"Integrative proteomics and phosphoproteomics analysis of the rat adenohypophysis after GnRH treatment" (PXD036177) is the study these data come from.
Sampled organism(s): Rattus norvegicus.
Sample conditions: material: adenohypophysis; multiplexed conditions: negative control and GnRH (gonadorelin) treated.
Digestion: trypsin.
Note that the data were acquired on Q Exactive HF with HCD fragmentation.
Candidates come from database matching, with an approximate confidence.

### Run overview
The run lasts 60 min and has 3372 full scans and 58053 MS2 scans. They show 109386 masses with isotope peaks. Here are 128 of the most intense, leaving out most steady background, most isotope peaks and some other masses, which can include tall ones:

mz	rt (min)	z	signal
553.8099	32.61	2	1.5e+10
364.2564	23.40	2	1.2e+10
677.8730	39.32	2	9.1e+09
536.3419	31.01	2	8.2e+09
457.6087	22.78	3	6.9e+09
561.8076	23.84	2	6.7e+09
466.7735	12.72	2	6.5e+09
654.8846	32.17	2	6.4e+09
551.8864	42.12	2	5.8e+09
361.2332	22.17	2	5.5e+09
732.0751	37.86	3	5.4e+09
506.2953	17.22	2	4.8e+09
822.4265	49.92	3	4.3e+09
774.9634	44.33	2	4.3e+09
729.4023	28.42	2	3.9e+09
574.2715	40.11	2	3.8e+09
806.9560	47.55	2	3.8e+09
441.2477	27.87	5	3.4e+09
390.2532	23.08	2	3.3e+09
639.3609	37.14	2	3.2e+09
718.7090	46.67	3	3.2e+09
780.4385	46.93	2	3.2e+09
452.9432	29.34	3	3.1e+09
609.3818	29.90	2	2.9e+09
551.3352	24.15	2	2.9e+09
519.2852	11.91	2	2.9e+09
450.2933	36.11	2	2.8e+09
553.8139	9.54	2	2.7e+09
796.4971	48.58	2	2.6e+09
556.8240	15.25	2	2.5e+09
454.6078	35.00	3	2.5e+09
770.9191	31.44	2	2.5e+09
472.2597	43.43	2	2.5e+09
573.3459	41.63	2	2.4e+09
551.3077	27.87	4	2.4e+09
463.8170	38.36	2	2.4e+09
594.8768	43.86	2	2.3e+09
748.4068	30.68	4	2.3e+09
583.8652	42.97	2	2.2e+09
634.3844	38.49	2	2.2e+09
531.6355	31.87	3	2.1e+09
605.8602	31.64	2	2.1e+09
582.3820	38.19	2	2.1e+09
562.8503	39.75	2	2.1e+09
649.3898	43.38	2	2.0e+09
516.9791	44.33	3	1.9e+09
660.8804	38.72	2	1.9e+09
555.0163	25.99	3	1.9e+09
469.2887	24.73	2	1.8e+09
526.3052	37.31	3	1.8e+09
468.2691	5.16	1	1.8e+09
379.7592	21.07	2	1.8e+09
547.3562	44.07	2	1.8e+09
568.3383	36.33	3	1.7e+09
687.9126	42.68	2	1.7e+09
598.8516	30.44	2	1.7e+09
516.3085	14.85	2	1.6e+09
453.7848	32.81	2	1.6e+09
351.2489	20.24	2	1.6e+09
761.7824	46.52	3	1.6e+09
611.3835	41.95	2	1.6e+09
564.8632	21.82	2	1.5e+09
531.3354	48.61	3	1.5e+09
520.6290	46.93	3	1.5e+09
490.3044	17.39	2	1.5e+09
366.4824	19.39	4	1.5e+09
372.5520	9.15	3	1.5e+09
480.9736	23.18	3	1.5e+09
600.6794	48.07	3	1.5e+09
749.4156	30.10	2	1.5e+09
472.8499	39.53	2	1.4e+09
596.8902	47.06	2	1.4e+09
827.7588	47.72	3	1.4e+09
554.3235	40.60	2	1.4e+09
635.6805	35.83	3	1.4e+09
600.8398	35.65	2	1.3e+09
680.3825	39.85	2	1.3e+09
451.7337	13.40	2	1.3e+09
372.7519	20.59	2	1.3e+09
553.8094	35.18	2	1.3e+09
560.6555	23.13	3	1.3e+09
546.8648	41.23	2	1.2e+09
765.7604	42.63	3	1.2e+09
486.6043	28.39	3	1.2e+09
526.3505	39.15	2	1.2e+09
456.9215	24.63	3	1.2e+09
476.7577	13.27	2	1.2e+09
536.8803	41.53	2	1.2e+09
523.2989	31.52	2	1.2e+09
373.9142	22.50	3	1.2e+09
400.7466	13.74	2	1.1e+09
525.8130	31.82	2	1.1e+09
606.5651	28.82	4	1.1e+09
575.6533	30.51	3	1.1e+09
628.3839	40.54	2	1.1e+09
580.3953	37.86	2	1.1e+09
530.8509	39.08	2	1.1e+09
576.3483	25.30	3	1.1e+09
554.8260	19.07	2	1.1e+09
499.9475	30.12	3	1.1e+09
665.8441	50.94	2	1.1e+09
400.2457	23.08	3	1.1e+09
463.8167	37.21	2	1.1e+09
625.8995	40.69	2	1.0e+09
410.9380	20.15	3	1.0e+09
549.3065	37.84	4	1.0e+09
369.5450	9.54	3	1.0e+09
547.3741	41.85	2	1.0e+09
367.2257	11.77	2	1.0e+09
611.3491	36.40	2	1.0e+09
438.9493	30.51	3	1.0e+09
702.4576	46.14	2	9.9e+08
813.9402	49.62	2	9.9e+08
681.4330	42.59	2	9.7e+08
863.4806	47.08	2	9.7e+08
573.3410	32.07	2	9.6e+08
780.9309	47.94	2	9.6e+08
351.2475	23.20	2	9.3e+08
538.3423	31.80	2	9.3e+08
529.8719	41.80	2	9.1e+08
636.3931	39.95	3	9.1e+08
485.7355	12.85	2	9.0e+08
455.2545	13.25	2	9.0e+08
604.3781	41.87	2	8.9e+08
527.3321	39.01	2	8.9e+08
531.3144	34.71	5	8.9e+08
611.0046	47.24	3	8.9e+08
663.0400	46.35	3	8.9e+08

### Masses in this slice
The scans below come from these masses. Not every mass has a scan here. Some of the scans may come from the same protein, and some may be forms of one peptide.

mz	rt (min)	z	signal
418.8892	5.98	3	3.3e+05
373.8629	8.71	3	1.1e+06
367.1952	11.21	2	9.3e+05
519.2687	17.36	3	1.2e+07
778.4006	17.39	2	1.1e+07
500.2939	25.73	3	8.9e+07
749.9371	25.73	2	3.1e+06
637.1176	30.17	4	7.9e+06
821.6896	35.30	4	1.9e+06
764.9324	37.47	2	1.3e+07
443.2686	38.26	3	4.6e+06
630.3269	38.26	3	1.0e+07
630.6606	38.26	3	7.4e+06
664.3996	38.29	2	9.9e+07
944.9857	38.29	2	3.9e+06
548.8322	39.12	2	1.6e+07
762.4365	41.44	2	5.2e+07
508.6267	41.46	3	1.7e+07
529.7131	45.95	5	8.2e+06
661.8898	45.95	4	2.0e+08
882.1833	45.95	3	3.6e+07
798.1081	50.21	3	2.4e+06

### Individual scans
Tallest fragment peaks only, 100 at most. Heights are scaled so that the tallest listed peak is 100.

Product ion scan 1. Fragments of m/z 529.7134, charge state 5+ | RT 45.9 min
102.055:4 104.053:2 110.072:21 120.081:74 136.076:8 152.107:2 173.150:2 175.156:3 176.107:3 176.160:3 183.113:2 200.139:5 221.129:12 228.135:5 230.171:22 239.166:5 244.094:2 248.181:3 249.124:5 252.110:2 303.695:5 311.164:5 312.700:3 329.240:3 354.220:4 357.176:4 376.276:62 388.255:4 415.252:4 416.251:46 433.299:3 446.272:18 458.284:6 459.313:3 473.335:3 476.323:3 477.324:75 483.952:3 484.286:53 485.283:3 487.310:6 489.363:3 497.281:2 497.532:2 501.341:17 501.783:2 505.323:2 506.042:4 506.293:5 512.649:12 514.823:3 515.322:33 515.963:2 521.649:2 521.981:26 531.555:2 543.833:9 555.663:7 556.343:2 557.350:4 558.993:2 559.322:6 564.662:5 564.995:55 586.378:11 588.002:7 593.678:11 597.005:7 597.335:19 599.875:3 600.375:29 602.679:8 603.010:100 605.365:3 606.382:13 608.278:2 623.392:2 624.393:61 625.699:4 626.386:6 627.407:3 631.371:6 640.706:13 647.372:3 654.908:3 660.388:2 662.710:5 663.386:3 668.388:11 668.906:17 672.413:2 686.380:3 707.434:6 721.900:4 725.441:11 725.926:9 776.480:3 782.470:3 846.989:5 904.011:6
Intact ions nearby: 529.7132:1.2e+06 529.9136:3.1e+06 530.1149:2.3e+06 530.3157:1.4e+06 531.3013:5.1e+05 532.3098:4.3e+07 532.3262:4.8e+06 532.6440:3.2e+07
Rank 1: (+229.16)-VIDK(+229.16)DGIHNLENITFTK(+229.16)
Conf.: 0.99
Runners-up: -
From: Proteasome subunit beta type-2 (Psmb2, P40307)
Matched peaks: 102.055 imm(E); 110.072 imm(H); 120.081 imm(F); 200.139 int(NL-CO); 221.129 int(TF-CO); 228.135 int(NL); 230.171 intact tag; 239.166 y2^2; 244.094 int(EN); 249.124 int(TF); 252.110 int(HN); 303.695 y3-H2O^2; 312.700 y3^2; 329.240 b1; 354.220 y4-H2O^2; 357.176 int(NLE); 376.276 y1; 446.272 b8^3; 459.313 y2-H2O; 477.324 y2; 484.286 b9^3; 515.322 b5^2; 521.981 b10^3; 543.833 b6^2; 557.350 b3; 564.995 b11^3; 586.378 int(IDK(+229.16)); 600.375 b7^2; 603.010 b12^3; 606.382 y3-H2O; 624.393 y3; 640.706 b13^3; 660.388 b8-NH3^2; 668.906 b8^2; 707.434 y4-H2O; 725.441 y4; 725.926 b9^2; 782.470 b10^2; 846.989 b11^2; 904.011 b12^2

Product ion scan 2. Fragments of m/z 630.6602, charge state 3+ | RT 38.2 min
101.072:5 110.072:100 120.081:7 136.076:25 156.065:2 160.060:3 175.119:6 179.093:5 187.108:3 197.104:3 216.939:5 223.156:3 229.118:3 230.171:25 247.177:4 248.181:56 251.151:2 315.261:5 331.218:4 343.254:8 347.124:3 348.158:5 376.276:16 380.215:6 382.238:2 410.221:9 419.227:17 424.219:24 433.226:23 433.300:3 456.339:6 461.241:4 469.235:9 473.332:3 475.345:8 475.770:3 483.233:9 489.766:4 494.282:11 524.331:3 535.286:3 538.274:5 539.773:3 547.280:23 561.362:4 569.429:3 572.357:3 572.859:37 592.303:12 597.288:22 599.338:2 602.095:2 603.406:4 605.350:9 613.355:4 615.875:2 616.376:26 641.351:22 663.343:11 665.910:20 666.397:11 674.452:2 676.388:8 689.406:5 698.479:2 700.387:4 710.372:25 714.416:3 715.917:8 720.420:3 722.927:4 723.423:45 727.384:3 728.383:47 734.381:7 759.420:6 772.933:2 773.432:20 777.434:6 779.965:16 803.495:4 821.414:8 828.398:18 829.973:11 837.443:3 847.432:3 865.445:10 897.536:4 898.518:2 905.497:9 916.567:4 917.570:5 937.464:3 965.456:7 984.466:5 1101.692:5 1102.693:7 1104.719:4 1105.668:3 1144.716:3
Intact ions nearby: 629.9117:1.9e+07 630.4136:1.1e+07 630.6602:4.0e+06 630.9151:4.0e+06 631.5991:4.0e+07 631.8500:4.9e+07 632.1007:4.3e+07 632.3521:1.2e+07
Rank 1: (+229.16)-FLDATQYSAAGSSSVR picked at isotope +1
Conf.: 0.90
Runners-up: -
From: Exocyst complex component 4 (Exoc4, Q62824)
Matched peaks: 101.072 imm(Q); 120.081 imm(F); 136.076 imm(Y); 175.119 y1; 230.171 intact tag; 535.286 y5; 592.303 y6; 605.350 b3; 663.343 y7; 676.388 b4; 734.381 y8; 759.420 b5-H2O; 777.434 b5; 821.414 y9; 905.497 b6

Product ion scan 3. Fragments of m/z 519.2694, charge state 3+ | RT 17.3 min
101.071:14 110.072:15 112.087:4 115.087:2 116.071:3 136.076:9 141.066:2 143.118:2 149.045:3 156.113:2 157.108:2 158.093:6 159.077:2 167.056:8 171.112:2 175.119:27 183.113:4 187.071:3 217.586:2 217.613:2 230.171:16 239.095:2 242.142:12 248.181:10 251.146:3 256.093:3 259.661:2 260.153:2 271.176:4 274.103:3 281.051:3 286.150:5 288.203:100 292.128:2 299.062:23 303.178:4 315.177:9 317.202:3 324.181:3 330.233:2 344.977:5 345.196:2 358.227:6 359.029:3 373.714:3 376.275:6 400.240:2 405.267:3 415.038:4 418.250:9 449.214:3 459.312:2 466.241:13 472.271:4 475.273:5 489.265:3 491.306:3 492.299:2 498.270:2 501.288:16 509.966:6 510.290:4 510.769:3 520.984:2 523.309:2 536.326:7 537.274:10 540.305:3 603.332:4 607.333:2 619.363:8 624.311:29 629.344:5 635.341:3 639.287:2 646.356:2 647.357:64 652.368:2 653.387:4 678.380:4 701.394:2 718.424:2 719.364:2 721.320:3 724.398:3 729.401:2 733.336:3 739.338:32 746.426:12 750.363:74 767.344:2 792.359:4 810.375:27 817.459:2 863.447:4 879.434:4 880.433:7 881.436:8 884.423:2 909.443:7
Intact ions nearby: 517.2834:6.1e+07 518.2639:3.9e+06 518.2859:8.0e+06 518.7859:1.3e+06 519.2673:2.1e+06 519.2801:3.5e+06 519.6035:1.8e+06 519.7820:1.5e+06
Rank 1: (+229.16)-STTQVADSAYQR
Conf.: 0.99
Runners-up: -
From: Exocyst complex component 4 (Exoc4, Q62824)
Matched peaks: 101.071 imm(Q); 112.087 imm(R-NH3); 136.076 imm(Y); 157.108 y1-H2O; 158.093 y1-NH3; 175.119 y1; 230.171 intact tag; 256.093 int(ADS-H2O); 274.103 int(ADS); 286.150 y2-NH3; 303.178 y2; 317.202 b1; 400.240 b2-H2O; 418.250 b2; 449.214 y3-NH3; 466.241 y3; 491.306 a3; 501.288 b3-H2O; 537.274 y4; 619.363 a4; 624.311 y5; 629.344 b4-H2O; 647.357 b4; 721.320 y6-H2O; 729.401 b5-NH3; 739.338 y6; 746.426 b5; 792.359 y7-H2O; 810.375 y7; 817.459 b6; 909.443 y8

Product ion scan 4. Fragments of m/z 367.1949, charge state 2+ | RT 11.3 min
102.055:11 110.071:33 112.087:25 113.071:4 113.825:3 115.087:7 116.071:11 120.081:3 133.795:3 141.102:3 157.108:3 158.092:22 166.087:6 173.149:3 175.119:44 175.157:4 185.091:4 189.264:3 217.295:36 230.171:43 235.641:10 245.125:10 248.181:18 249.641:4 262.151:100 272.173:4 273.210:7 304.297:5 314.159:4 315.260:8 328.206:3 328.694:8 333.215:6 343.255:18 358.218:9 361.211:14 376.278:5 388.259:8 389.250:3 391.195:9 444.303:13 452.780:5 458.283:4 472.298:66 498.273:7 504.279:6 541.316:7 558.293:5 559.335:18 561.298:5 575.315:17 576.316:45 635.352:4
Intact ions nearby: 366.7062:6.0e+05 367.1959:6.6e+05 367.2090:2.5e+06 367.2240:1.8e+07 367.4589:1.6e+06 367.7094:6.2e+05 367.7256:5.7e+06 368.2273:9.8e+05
Rank 1: no peptide assigned

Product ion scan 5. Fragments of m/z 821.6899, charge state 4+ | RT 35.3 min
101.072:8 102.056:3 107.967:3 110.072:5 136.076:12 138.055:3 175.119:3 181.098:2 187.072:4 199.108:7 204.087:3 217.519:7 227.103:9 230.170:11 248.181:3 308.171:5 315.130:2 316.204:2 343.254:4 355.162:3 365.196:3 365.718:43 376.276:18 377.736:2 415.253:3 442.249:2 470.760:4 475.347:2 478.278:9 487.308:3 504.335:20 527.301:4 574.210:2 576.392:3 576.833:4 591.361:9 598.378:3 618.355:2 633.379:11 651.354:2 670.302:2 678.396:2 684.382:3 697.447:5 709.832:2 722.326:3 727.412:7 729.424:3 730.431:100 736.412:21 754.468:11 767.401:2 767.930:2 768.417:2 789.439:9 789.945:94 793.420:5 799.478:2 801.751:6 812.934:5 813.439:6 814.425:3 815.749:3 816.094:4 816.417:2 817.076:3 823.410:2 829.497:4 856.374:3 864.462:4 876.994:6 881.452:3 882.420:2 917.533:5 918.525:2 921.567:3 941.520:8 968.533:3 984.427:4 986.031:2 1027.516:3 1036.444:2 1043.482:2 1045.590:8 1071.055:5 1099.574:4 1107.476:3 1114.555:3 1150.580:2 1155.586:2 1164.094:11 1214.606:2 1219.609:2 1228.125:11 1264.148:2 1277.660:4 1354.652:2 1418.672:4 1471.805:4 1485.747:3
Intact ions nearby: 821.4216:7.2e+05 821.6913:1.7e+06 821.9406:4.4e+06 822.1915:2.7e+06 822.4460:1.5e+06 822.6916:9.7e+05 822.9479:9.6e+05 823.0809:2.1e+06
Rank 1: LGHGLLSGEYSK(+229.16)PALESGDGEQVPEQK(+229.16)
Conf.: 0.99
Runners-up: -
From: Ubiquitin carboxyl-terminal hydrolase (Usp5, A6ILL7)
Matched peaks: 101.072 imm(Q); 102.056 imm(E); 110.072 imm(H); 136.076 imm(Y); 187.072 int(GE); 199.108 int(PE-CO); 227.103 int(PE); 230.170 intact tag; 308.171 b3; 315.130 int(GEQ); 355.162 int(PEQ); 365.196 b4; 365.718 y4^2; 376.276 y1; 415.253 y5^2; 478.278 b5; 487.308 y2-NH3; 504.335 y2; 591.361 b6; 633.379 y3; 678.396 b7; 727.412 b12-H2O^2; 730.431 y4; 736.412 b12^2; 793.420 y26^4; 829.497 y5; 864.462 b9; 876.994 b15^2; 941.520 b16^2; 1027.516 b10; 1071.055 b19^2; 1099.574 b20^2; 1114.555 b11; 1155.586 b21-NH3^2; 1164.094 b21^2; 1219.609 b22-NH3^2; 1228.125 b22^2; 1277.660 b23^2; 1471.805 b12

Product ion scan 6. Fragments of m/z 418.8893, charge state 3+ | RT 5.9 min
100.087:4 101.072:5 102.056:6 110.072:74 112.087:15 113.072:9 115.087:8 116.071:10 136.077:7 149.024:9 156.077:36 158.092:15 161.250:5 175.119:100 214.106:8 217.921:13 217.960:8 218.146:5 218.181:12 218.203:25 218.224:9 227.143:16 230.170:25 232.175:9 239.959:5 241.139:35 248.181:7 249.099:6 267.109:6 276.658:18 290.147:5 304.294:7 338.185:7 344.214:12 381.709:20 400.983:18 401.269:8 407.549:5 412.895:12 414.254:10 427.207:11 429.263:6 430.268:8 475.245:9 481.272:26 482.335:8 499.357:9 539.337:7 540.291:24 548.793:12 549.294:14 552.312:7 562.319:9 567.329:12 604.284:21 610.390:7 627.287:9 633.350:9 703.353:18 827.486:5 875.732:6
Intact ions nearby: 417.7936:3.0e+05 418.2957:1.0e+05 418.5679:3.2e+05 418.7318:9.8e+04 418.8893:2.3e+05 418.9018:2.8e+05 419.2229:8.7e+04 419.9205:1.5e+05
Rank 1: (+229.16)-NHAVEHYR
Conf.: 0.99
Runners-up: -
From: Ubiquitin carboxyl-terminal hydrolase (Usp5, A6ILL7)
Matched peaks: 102.056 imm(E); 110.072 imm(H); 112.087 imm(R-NH3); 136.077 imm(Y); 158.092 y1-NH3; 175.119 y1; 230.170 intact tag; 241.139 b2^2; 249.099 int(EH-H2O); 267.109 int(EH); 276.658 b3^2; 338.185 y2; 344.214 b1; 381.709 b5-H2O^2; 475.245 y3; 481.272 b2; 552.312 b3; 604.284 y4; 703.353 y5

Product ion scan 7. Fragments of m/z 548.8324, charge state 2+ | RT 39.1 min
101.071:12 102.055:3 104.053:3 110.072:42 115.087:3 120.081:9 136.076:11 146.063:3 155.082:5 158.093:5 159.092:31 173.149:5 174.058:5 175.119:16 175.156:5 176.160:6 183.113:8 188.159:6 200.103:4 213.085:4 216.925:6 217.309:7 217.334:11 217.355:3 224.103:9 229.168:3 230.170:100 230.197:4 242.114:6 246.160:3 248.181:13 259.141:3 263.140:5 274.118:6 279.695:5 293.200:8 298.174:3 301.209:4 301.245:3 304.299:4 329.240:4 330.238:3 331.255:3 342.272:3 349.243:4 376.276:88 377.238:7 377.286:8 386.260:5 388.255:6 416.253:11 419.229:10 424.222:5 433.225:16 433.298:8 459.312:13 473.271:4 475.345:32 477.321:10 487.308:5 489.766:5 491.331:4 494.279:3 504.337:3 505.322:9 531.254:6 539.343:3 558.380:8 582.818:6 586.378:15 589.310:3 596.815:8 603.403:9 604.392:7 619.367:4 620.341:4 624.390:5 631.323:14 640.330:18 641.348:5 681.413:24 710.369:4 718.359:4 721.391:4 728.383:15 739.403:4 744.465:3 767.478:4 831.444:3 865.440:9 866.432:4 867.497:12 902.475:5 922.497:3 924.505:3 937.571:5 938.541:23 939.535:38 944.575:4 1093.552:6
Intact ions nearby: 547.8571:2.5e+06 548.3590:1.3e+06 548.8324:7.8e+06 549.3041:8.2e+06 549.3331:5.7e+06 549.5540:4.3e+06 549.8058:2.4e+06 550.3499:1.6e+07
Rank 1: unassigned
Seems to contain ions of: (+229.16)-TYFSHIDVSPGSAQVK(+229.16), charge 4, m/z 549.30; its peaks: 376.276 y1; 475.345 y2; 494.279 b2; 603.403 y3; 641.348 b3; 728.383 b4; 865.440 b5; 1093.552 b7

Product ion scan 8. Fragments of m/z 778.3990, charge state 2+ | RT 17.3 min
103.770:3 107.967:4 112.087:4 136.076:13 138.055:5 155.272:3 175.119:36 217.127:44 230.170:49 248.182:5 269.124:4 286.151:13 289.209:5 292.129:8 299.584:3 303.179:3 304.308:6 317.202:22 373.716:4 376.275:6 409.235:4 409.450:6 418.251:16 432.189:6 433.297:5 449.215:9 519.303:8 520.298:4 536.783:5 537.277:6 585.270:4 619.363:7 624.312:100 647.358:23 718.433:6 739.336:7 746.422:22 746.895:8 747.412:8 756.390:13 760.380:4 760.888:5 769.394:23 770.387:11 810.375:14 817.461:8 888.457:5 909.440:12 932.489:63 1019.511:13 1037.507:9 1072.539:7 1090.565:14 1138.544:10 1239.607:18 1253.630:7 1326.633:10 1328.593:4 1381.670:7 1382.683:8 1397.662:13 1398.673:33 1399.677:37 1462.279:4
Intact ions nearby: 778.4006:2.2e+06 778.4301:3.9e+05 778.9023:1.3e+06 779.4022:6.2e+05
Same neutral mass as scan 3, at another charge and at about the same time. The peaks in common include that scan's b6, y1, y2, y4, y5, y6, y7 and y8.
Rank 1: (+229.16)-STTQVADSAYQR
Conf.: 0.99
Runners-up: -
From: Exocyst complex component 4 (Exoc4, Q62824)
Matched peaks: 112.087 imm(R-NH3); 136.076 imm(Y); 175.119 y1; 230.170 intact tag; 286.151 y2-NH3; 289.209 a1; 292.129 int(YQ); 303.179 y2; 317.202 b1; 418.251 b2; 449.215 y3-NH3; 519.303 b3; 537.277 y4; 619.363 a4; 624.312 y5; 647.358 b4; 718.433 a5; 739.336 y6; 746.422 b5; 769.394 precursor-H2O^2; 810.375 y7; 817.461 b6; 909.440 y8; 932.489 b7; 1019.511 b8; 1037.507 y9; 1072.539 b9-H2O; 1090.565 b9; 1138.544 y10; 1239.607 y11; 1253.630 b10; 1381.670 b11; 1382.683 b11 isotope

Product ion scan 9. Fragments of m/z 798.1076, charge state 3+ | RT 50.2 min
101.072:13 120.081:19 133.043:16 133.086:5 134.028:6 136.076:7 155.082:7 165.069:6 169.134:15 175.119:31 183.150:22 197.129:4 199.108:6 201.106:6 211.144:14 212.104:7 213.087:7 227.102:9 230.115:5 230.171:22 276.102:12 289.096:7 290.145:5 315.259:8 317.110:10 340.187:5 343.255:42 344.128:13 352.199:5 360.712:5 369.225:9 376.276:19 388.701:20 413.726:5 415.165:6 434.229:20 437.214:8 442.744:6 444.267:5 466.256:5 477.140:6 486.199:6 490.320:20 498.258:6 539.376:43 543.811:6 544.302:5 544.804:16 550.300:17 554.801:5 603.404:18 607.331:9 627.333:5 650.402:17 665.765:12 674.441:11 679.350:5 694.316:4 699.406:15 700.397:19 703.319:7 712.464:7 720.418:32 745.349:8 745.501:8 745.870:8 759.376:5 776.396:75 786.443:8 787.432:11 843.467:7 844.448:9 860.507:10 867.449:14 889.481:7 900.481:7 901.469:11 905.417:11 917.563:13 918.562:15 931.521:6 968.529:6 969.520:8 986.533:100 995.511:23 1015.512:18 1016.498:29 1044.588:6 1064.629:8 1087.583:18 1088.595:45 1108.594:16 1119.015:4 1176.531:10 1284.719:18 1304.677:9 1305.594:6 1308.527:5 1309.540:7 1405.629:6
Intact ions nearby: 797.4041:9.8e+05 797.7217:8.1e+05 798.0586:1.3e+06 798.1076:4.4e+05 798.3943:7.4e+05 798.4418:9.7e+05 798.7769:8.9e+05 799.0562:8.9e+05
Rank 1: (+229.16)-VDYIM(+15.99)QLPVPMDAALNK(+229.16)
Conf.: 0.99
Runners-up: -
From: Ubiquitin carboxyl-terminal hydrolase (Usp5, A6ILL7)
Matched peaks: 101.072 imm(Q); 136.076 imm(Y); 230.171 intact tag; 344.128 int(PMD); 376.276 y1; 415.165 int(PMDA); 444.267 b2; 486.199 int(PMDAA); 490.320 y2; 544.804 y8^2; 603.404 y3; 607.331 b3; 674.441 y4; 699.406 y11^2; 720.418 b4; 860.507 y6; 867.449 b5; 995.511 b6; 1088.595 y8; 1108.594 b7; 1284.719 y10

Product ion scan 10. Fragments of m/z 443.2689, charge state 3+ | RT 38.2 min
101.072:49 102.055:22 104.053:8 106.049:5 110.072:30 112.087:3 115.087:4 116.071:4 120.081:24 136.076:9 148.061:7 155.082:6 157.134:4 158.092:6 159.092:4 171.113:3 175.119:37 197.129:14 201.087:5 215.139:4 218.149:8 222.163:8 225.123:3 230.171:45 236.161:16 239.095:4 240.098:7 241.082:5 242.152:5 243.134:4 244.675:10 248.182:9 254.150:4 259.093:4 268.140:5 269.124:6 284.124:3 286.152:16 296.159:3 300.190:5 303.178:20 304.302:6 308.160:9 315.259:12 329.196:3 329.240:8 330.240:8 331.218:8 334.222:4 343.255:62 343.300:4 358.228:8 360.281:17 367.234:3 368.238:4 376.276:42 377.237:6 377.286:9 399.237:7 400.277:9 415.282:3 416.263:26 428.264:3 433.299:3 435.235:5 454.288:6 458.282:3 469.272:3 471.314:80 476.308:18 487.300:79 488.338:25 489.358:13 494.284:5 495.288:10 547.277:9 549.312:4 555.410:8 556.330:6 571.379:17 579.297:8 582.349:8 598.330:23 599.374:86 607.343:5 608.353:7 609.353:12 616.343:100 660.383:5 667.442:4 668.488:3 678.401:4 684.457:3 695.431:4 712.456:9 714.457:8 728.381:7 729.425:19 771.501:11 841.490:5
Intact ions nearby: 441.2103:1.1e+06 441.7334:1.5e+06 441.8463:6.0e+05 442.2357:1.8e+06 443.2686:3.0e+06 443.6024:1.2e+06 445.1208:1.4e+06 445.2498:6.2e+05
Rank 1: (+229.16)-IQQLEALQR
Conf.: 0.99
Runners-up: -
From: Aldehyde dehydrogenase, dimeric NADP-preferring (Aldh3a1, P11883)
Matched peaks: 101.072 imm(Q); 102.055 imm(E); 112.087 imm(R-NH3); 158.092 y1-NH3; 175.119 y1; 201.087 int(EA); 215.139 int(LE-CO); 225.123 int(LE-H2O); 230.171 intact tag; 242.152 int(QL); 243.134 int(LE); 286.152 y2-NH3; 303.178 y2; 315.259 a1; 343.255 b1; 399.237 y3-NH3; 416.263 y3; 454.288 b2-NH3; 471.314 b2; 487.300 y4; 571.379 a3; 582.349 b3-NH3; 598.330 y5-H2O; 599.374 b3; 616.343 y5; 695.431 b4-NH3; 712.456 b4; 729.425 y6

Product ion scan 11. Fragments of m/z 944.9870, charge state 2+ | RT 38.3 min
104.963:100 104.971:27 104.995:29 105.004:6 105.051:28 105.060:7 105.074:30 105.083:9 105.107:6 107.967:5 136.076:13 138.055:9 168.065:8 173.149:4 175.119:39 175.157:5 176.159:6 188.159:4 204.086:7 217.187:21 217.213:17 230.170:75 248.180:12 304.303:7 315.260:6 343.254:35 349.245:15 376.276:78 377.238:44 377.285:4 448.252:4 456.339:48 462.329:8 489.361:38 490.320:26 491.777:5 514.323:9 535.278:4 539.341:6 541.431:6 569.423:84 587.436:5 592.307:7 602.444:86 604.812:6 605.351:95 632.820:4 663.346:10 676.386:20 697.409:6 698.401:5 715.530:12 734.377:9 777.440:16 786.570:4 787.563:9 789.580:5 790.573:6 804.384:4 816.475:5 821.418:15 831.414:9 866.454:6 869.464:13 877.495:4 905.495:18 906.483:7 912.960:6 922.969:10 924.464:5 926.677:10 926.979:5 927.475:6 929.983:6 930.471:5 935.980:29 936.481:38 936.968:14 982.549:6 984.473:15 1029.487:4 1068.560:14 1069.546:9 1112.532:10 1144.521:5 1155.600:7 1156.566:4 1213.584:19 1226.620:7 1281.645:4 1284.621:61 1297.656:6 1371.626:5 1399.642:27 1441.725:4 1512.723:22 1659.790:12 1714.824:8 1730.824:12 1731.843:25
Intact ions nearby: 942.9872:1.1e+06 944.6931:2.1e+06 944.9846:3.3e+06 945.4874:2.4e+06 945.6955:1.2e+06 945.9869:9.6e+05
Rank 1: (+229.16)-FLDATQYSAAGSSSVR
Conf.: 0.99
Runners-up: -
From: Exocyst complex component 4 (Exoc4, Q62824)
Matched peaks: 136.076 imm(Y); 175.119 y1; 230.170 intact tag; 349.245 a1; 377.238 b1; 448.252 y4; 462.329 a2; 490.320 b2; 535.278 y5; 592.307 y6; 605.351 b3; 663.346 y7; 676.386 b4; 734.377 y8; 777.440 b5; 804.384 y9-NH3; 821.418 y9; 877.495 a6; 905.495 b6; 935.980 precursor-H2O^2; 936.481 precursor-NH3^2; 984.473 y10; 1068.560 b7; 1112.532 y11; 1155.600 b8; 1213.584 y12; 1226.620 b9; 1284.621 y13; 1297.656 b10; 1399.642 y14; 1441.725 b12; 1512.723 y15; 1714.824 b15

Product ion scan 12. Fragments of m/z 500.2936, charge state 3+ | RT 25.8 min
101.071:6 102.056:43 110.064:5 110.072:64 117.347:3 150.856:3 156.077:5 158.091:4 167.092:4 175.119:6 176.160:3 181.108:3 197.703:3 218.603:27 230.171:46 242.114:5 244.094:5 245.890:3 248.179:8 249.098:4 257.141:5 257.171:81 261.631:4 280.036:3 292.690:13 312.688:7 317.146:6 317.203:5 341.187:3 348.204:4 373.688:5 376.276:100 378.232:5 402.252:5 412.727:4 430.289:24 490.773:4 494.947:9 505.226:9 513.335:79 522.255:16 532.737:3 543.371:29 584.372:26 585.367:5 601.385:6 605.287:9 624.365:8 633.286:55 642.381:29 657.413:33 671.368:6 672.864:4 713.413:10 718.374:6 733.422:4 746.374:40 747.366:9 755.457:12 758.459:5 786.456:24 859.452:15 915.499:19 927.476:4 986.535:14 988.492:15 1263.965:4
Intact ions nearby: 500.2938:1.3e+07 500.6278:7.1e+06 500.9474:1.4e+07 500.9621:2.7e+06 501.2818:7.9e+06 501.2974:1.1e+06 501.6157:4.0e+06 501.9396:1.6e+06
Rank 1: (+229.16)-SLLNEEAHK(+229.16)
Conf.: 0.99
Runners-up: -
From: Aldehyde dehydrogenase, dimeric NADP-preferring (Aldh3a1, P11883)
Matched peaks: 102.056 imm(E); 110.072 imm(H); 230.171 intact tag; 244.094 int(NE); 257.171 y2^2; 292.690 y3^2; 317.203 b1; 348.204 y4-H2O^2; 376.276 y1; 412.727 y5-H2O^2; 430.289 b2; 513.335 y2; 543.371 b3; 584.372 y3; 657.413 b4; 713.413 y4; 758.459 a5; 786.456 b5; 915.499 b6; 986.535 b7

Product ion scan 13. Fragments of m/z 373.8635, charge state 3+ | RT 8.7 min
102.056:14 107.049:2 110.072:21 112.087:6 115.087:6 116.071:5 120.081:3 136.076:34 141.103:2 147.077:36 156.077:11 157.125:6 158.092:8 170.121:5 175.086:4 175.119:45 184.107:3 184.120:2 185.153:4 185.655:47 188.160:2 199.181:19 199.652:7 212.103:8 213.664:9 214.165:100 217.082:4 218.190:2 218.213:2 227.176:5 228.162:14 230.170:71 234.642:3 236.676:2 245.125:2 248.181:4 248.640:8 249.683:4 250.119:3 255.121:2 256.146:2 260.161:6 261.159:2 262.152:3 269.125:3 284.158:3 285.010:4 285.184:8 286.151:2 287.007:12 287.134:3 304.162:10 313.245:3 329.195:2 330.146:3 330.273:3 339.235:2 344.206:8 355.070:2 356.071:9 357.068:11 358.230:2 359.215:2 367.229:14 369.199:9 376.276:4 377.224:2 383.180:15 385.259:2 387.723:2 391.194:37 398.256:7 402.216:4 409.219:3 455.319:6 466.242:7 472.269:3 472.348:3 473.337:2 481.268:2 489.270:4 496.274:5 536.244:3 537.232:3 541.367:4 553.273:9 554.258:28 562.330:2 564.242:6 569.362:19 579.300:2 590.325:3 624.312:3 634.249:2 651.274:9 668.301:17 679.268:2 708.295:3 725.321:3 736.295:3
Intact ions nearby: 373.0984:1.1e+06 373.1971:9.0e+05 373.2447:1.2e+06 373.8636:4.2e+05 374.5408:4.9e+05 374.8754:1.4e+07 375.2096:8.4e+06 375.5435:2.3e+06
Rank 1: (+229.16)-HEASGFSR
Conf.: 0.99
Runners-up: -
From: Splicing factor 45 (Rbm17, Q6AY02)
Matched peaks: 102.056 imm(E); 110.072 imm(H); 112.087 imm(R-NH3); 120.081 imm(F); 158.092 y1-NH3; 175.119 y1; 184.120 b1^2; 230.170 intact tag; 245.125 y2-NH3; 248.640 b2^2; 262.152 y2; 284.158 b3^2; 339.235 a1; 367.229 b1; 409.219 y3; 466.242 y4; 496.274 b2; 536.244 y5-NH3; 553.273 y5; 624.312 y6

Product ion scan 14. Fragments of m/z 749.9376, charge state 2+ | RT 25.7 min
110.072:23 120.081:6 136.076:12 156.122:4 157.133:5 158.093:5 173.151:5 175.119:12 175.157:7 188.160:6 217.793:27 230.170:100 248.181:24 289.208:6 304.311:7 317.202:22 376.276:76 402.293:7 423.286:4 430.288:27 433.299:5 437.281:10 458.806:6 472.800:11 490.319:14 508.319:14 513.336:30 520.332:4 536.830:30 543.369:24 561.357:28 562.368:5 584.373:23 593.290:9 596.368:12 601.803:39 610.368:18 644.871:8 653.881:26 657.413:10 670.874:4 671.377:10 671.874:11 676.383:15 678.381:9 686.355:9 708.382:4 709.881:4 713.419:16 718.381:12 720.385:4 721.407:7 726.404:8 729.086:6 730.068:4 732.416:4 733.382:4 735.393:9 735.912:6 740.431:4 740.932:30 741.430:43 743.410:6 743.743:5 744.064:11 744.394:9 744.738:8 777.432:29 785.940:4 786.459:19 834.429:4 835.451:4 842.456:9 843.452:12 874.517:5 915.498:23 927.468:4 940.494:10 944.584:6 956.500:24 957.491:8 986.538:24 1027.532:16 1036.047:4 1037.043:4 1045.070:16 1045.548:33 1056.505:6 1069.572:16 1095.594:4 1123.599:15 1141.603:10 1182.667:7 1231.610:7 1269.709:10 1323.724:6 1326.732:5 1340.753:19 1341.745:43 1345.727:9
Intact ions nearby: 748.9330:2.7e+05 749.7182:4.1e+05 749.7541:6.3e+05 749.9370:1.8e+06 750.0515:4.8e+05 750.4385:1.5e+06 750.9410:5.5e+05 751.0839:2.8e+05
The same neutral mass as scan 12, in a different charge state and at about the same time. Recurring here: scan 12's b4, b5, b6, b7, y1, y2, y3 and y4.
Rank 1: (+229.16)-SLLNEEAHK(+229.16)
Conf.: 0.99
Runners-up: -
From: Aldehyde dehydrogenase, dimeric NADP-preferring (Aldh3a1, P11883)
Matched peaks: 110.072 imm(H); 230.170 intact tag; 289.208 a1; 317.202 b1; 376.276 y1; 402.293 a2; 430.288 b2; 513.336 y2; 543.369 b3; 584.373 y3; 657.413 b4; 713.419 y4; 740.932 precursor-H2O^2; 741.430 precursor-NH3^2; 786.459 b5; 842.456 y5; 915.498 b6; 956.500 y6; 986.538 b7; 1095.594 a8; 1123.599 b8; 1182.667 y8

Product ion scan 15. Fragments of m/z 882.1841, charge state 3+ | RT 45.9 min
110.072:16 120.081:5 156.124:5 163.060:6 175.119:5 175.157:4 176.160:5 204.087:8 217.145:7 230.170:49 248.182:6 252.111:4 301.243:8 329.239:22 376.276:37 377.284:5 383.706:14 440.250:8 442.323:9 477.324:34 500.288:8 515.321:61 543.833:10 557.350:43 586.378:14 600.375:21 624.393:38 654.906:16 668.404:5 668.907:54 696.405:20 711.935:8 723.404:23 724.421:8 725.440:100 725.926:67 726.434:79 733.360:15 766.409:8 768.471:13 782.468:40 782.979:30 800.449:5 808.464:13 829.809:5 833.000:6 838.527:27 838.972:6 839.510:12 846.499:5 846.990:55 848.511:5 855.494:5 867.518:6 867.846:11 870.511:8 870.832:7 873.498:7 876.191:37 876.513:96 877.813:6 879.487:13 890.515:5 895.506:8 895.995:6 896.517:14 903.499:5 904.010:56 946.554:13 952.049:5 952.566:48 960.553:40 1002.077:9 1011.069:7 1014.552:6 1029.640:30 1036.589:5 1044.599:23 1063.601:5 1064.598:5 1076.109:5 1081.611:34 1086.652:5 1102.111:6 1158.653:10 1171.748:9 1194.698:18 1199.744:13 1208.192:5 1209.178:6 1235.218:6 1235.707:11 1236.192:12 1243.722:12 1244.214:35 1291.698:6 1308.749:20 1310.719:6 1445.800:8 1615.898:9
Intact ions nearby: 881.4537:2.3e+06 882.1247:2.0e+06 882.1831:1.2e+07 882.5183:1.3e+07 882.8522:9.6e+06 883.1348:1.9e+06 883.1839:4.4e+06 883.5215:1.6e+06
Same neutral mass as scan 1, in a different charge state and at about the same time. The peaks in common include scan 1's b9^2, b10^2, b11^2, b12^2, y1, y2, y3 and y4.
Rank 1: (+229.16)-VIDK(+229.16)DGIHNLENITFTK(+229.16)
Conf.: 0.99
Runners-up: -
From: Proteasome subunit beta type-2 (Psmb2, P40307)
Matched peaks: 110.072 imm(H); 120.081 imm(F); 230.170 intact tag; 252.111 int(HN); 301.243 a1; 329.239 b1; 376.276 y1; 442.323 b2; 477.324 y2; 515.321 b5^2; 543.833 b6^2; 557.350 b3; 586.378 int(IDK(+229.16)); 600.375 b7^2; 624.393 y3; 668.907 b8^2; 723.404 y10^2; 725.440 y4; 725.926 b9^2; 726.434 b9^2 isotope; 782.468 b10^2; 838.527 y5; 846.990 b11^2; 876.513 precursor-NH3^3; 895.506 b12-NH3^2; 904.010 b12^2; 952.566 y6; 960.553 b13^2; 1002.077 b14-H2O^2; 1011.069 b14^2; 1029.640 b5; 1044.599 y14^2; 1063.601 y7-H2O; 1064.598 y7-H2O isotope; 1081.611 y7; 1086.652 b6; 1102.111 y15^2; 1158.653 y16^2; 1171.748 a7; 1194.698 y8; 1199.744 b7; 1308.749 y9; 1445.800 y10; 1615.898 y12

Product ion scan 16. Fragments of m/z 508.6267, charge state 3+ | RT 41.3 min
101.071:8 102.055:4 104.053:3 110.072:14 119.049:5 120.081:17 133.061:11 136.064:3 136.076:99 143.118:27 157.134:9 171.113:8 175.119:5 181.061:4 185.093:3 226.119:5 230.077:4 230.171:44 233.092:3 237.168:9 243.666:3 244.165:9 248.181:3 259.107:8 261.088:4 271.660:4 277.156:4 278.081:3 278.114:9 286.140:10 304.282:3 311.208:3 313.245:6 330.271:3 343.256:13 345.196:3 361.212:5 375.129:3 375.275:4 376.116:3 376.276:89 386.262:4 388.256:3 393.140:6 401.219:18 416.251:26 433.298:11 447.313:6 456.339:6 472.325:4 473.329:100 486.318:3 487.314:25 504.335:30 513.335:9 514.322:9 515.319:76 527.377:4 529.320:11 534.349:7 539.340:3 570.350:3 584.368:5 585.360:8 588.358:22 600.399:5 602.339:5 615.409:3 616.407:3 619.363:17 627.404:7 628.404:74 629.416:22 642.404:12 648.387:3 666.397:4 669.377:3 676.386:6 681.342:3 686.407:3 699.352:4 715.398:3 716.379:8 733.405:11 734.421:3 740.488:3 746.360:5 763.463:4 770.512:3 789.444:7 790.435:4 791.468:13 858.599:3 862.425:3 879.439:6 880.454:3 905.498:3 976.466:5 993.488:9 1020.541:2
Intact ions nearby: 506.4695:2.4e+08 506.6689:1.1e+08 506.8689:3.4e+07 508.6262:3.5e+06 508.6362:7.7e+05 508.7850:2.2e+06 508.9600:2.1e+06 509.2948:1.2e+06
Rank 1: (+229.16)-WVIYNDQK(+229.16)
Conf.: 0.99
Runners-up: -
From: Ubiquitin carboxyl-terminal hydrolase (Usp5, A6ILL7)
Matched peaks: 101.071 imm(Q); 136.076 imm(Y); 230.077 int(ND); 230.171 intact tag; 277.156 int(IY); 278.114 int(YN); 376.276 y1; 388.256 a1; 393.140 int(YND); 416.251 b1; 504.335 y2; 515.319 b2; 602.339 y3-NH3; 619.363 y3; 628.404 b3; 715.398 y4-H2O; 716.379 y4-NH3; 733.405 y4; 791.468 b4; 879.439 y5-NH3; 1020.541 b6

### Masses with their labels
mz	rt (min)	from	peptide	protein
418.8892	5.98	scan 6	(+229.16)-NHAVEHYR	Usp5
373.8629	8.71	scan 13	(+229.16)-HEASGFSR	Rbm17
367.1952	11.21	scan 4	unlabelled	-
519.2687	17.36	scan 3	(+229.16)-STTQVADSAYQR	Exoc4
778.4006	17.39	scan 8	(+229.16)-STTQVADSAYQR	Exoc4
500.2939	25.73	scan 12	(+229.16)-SLLNEEAHK(+229.16)	Aldh3a1
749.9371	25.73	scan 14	(+229.16)-SLLNEEAHK(+229.16)	Aldh3a1
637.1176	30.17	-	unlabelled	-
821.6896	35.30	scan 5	LGHGLLSGEYSK(+229.16)PALESGDGEQVPEQK(+229.16)	Usp5
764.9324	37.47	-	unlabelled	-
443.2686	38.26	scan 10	(+229.16)-IQQLEALQR	Aldh3a1
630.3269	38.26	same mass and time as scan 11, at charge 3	(+229.16)-FLDATQYSAAGSSSVR	Exoc4
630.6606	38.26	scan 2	(+229.16)-FLDATQYSAAGSSSVR picked at isotope +1	Exoc4
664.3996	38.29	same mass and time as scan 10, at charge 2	(+229.16)-IQQLEALQR	Aldh3a1
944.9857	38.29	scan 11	(+229.16)-FLDATQYSAAGSSSVR	Exoc4
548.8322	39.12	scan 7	unlabelled	-
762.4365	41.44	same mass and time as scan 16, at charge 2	(+229.16)-WVIYNDQK(+229.16)	Usp5
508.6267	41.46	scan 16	(+229.16)-WVIYNDQK(+229.16)	Usp5
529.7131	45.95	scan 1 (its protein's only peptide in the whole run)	(+229.16)-VIDK(+229.16)DGIHNLENITFTK(+229.16)	Psmb2 (rests on one peptide)
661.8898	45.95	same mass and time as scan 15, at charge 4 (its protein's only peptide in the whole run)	(+229.16)-VIDK(+229.16)DGIHNLENITFTK(+229.16)	Psmb2 (rests on one peptide)
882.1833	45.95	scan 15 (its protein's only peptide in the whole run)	(+229.16)-VIDK(+229.16)DGIHNLENITFTK(+229.16)	Psmb2 (rests on one peptide)
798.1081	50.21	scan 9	(+229.16)-VDYIM(+15.99)QLPVPMDAALNK(+229.16)	Usp5

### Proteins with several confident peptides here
- Scans 2, 3, 8 and 11: 2 peptides of Exocyst complex component 4 (Exoc4, Q62824). These scans cover residues 242-257 and 315-326 of its 975 residues.
- Scans 5, 6, 9 and 16: 4 peptides of Ubiquitin carboxyl-terminal hydrolase (Usp5, A6ILL7). These scans cover residues 231-238, 380-406, 483-499 and 829-836 of its 858 residues.
- Scans 10, 12 and 14: 2 peptides of Aldehyde dehydrogenase, dimeric NADP-preferring (Aldh3a1, P11883). These scans cover residues 27-35 and 432-440 of its 453 residues.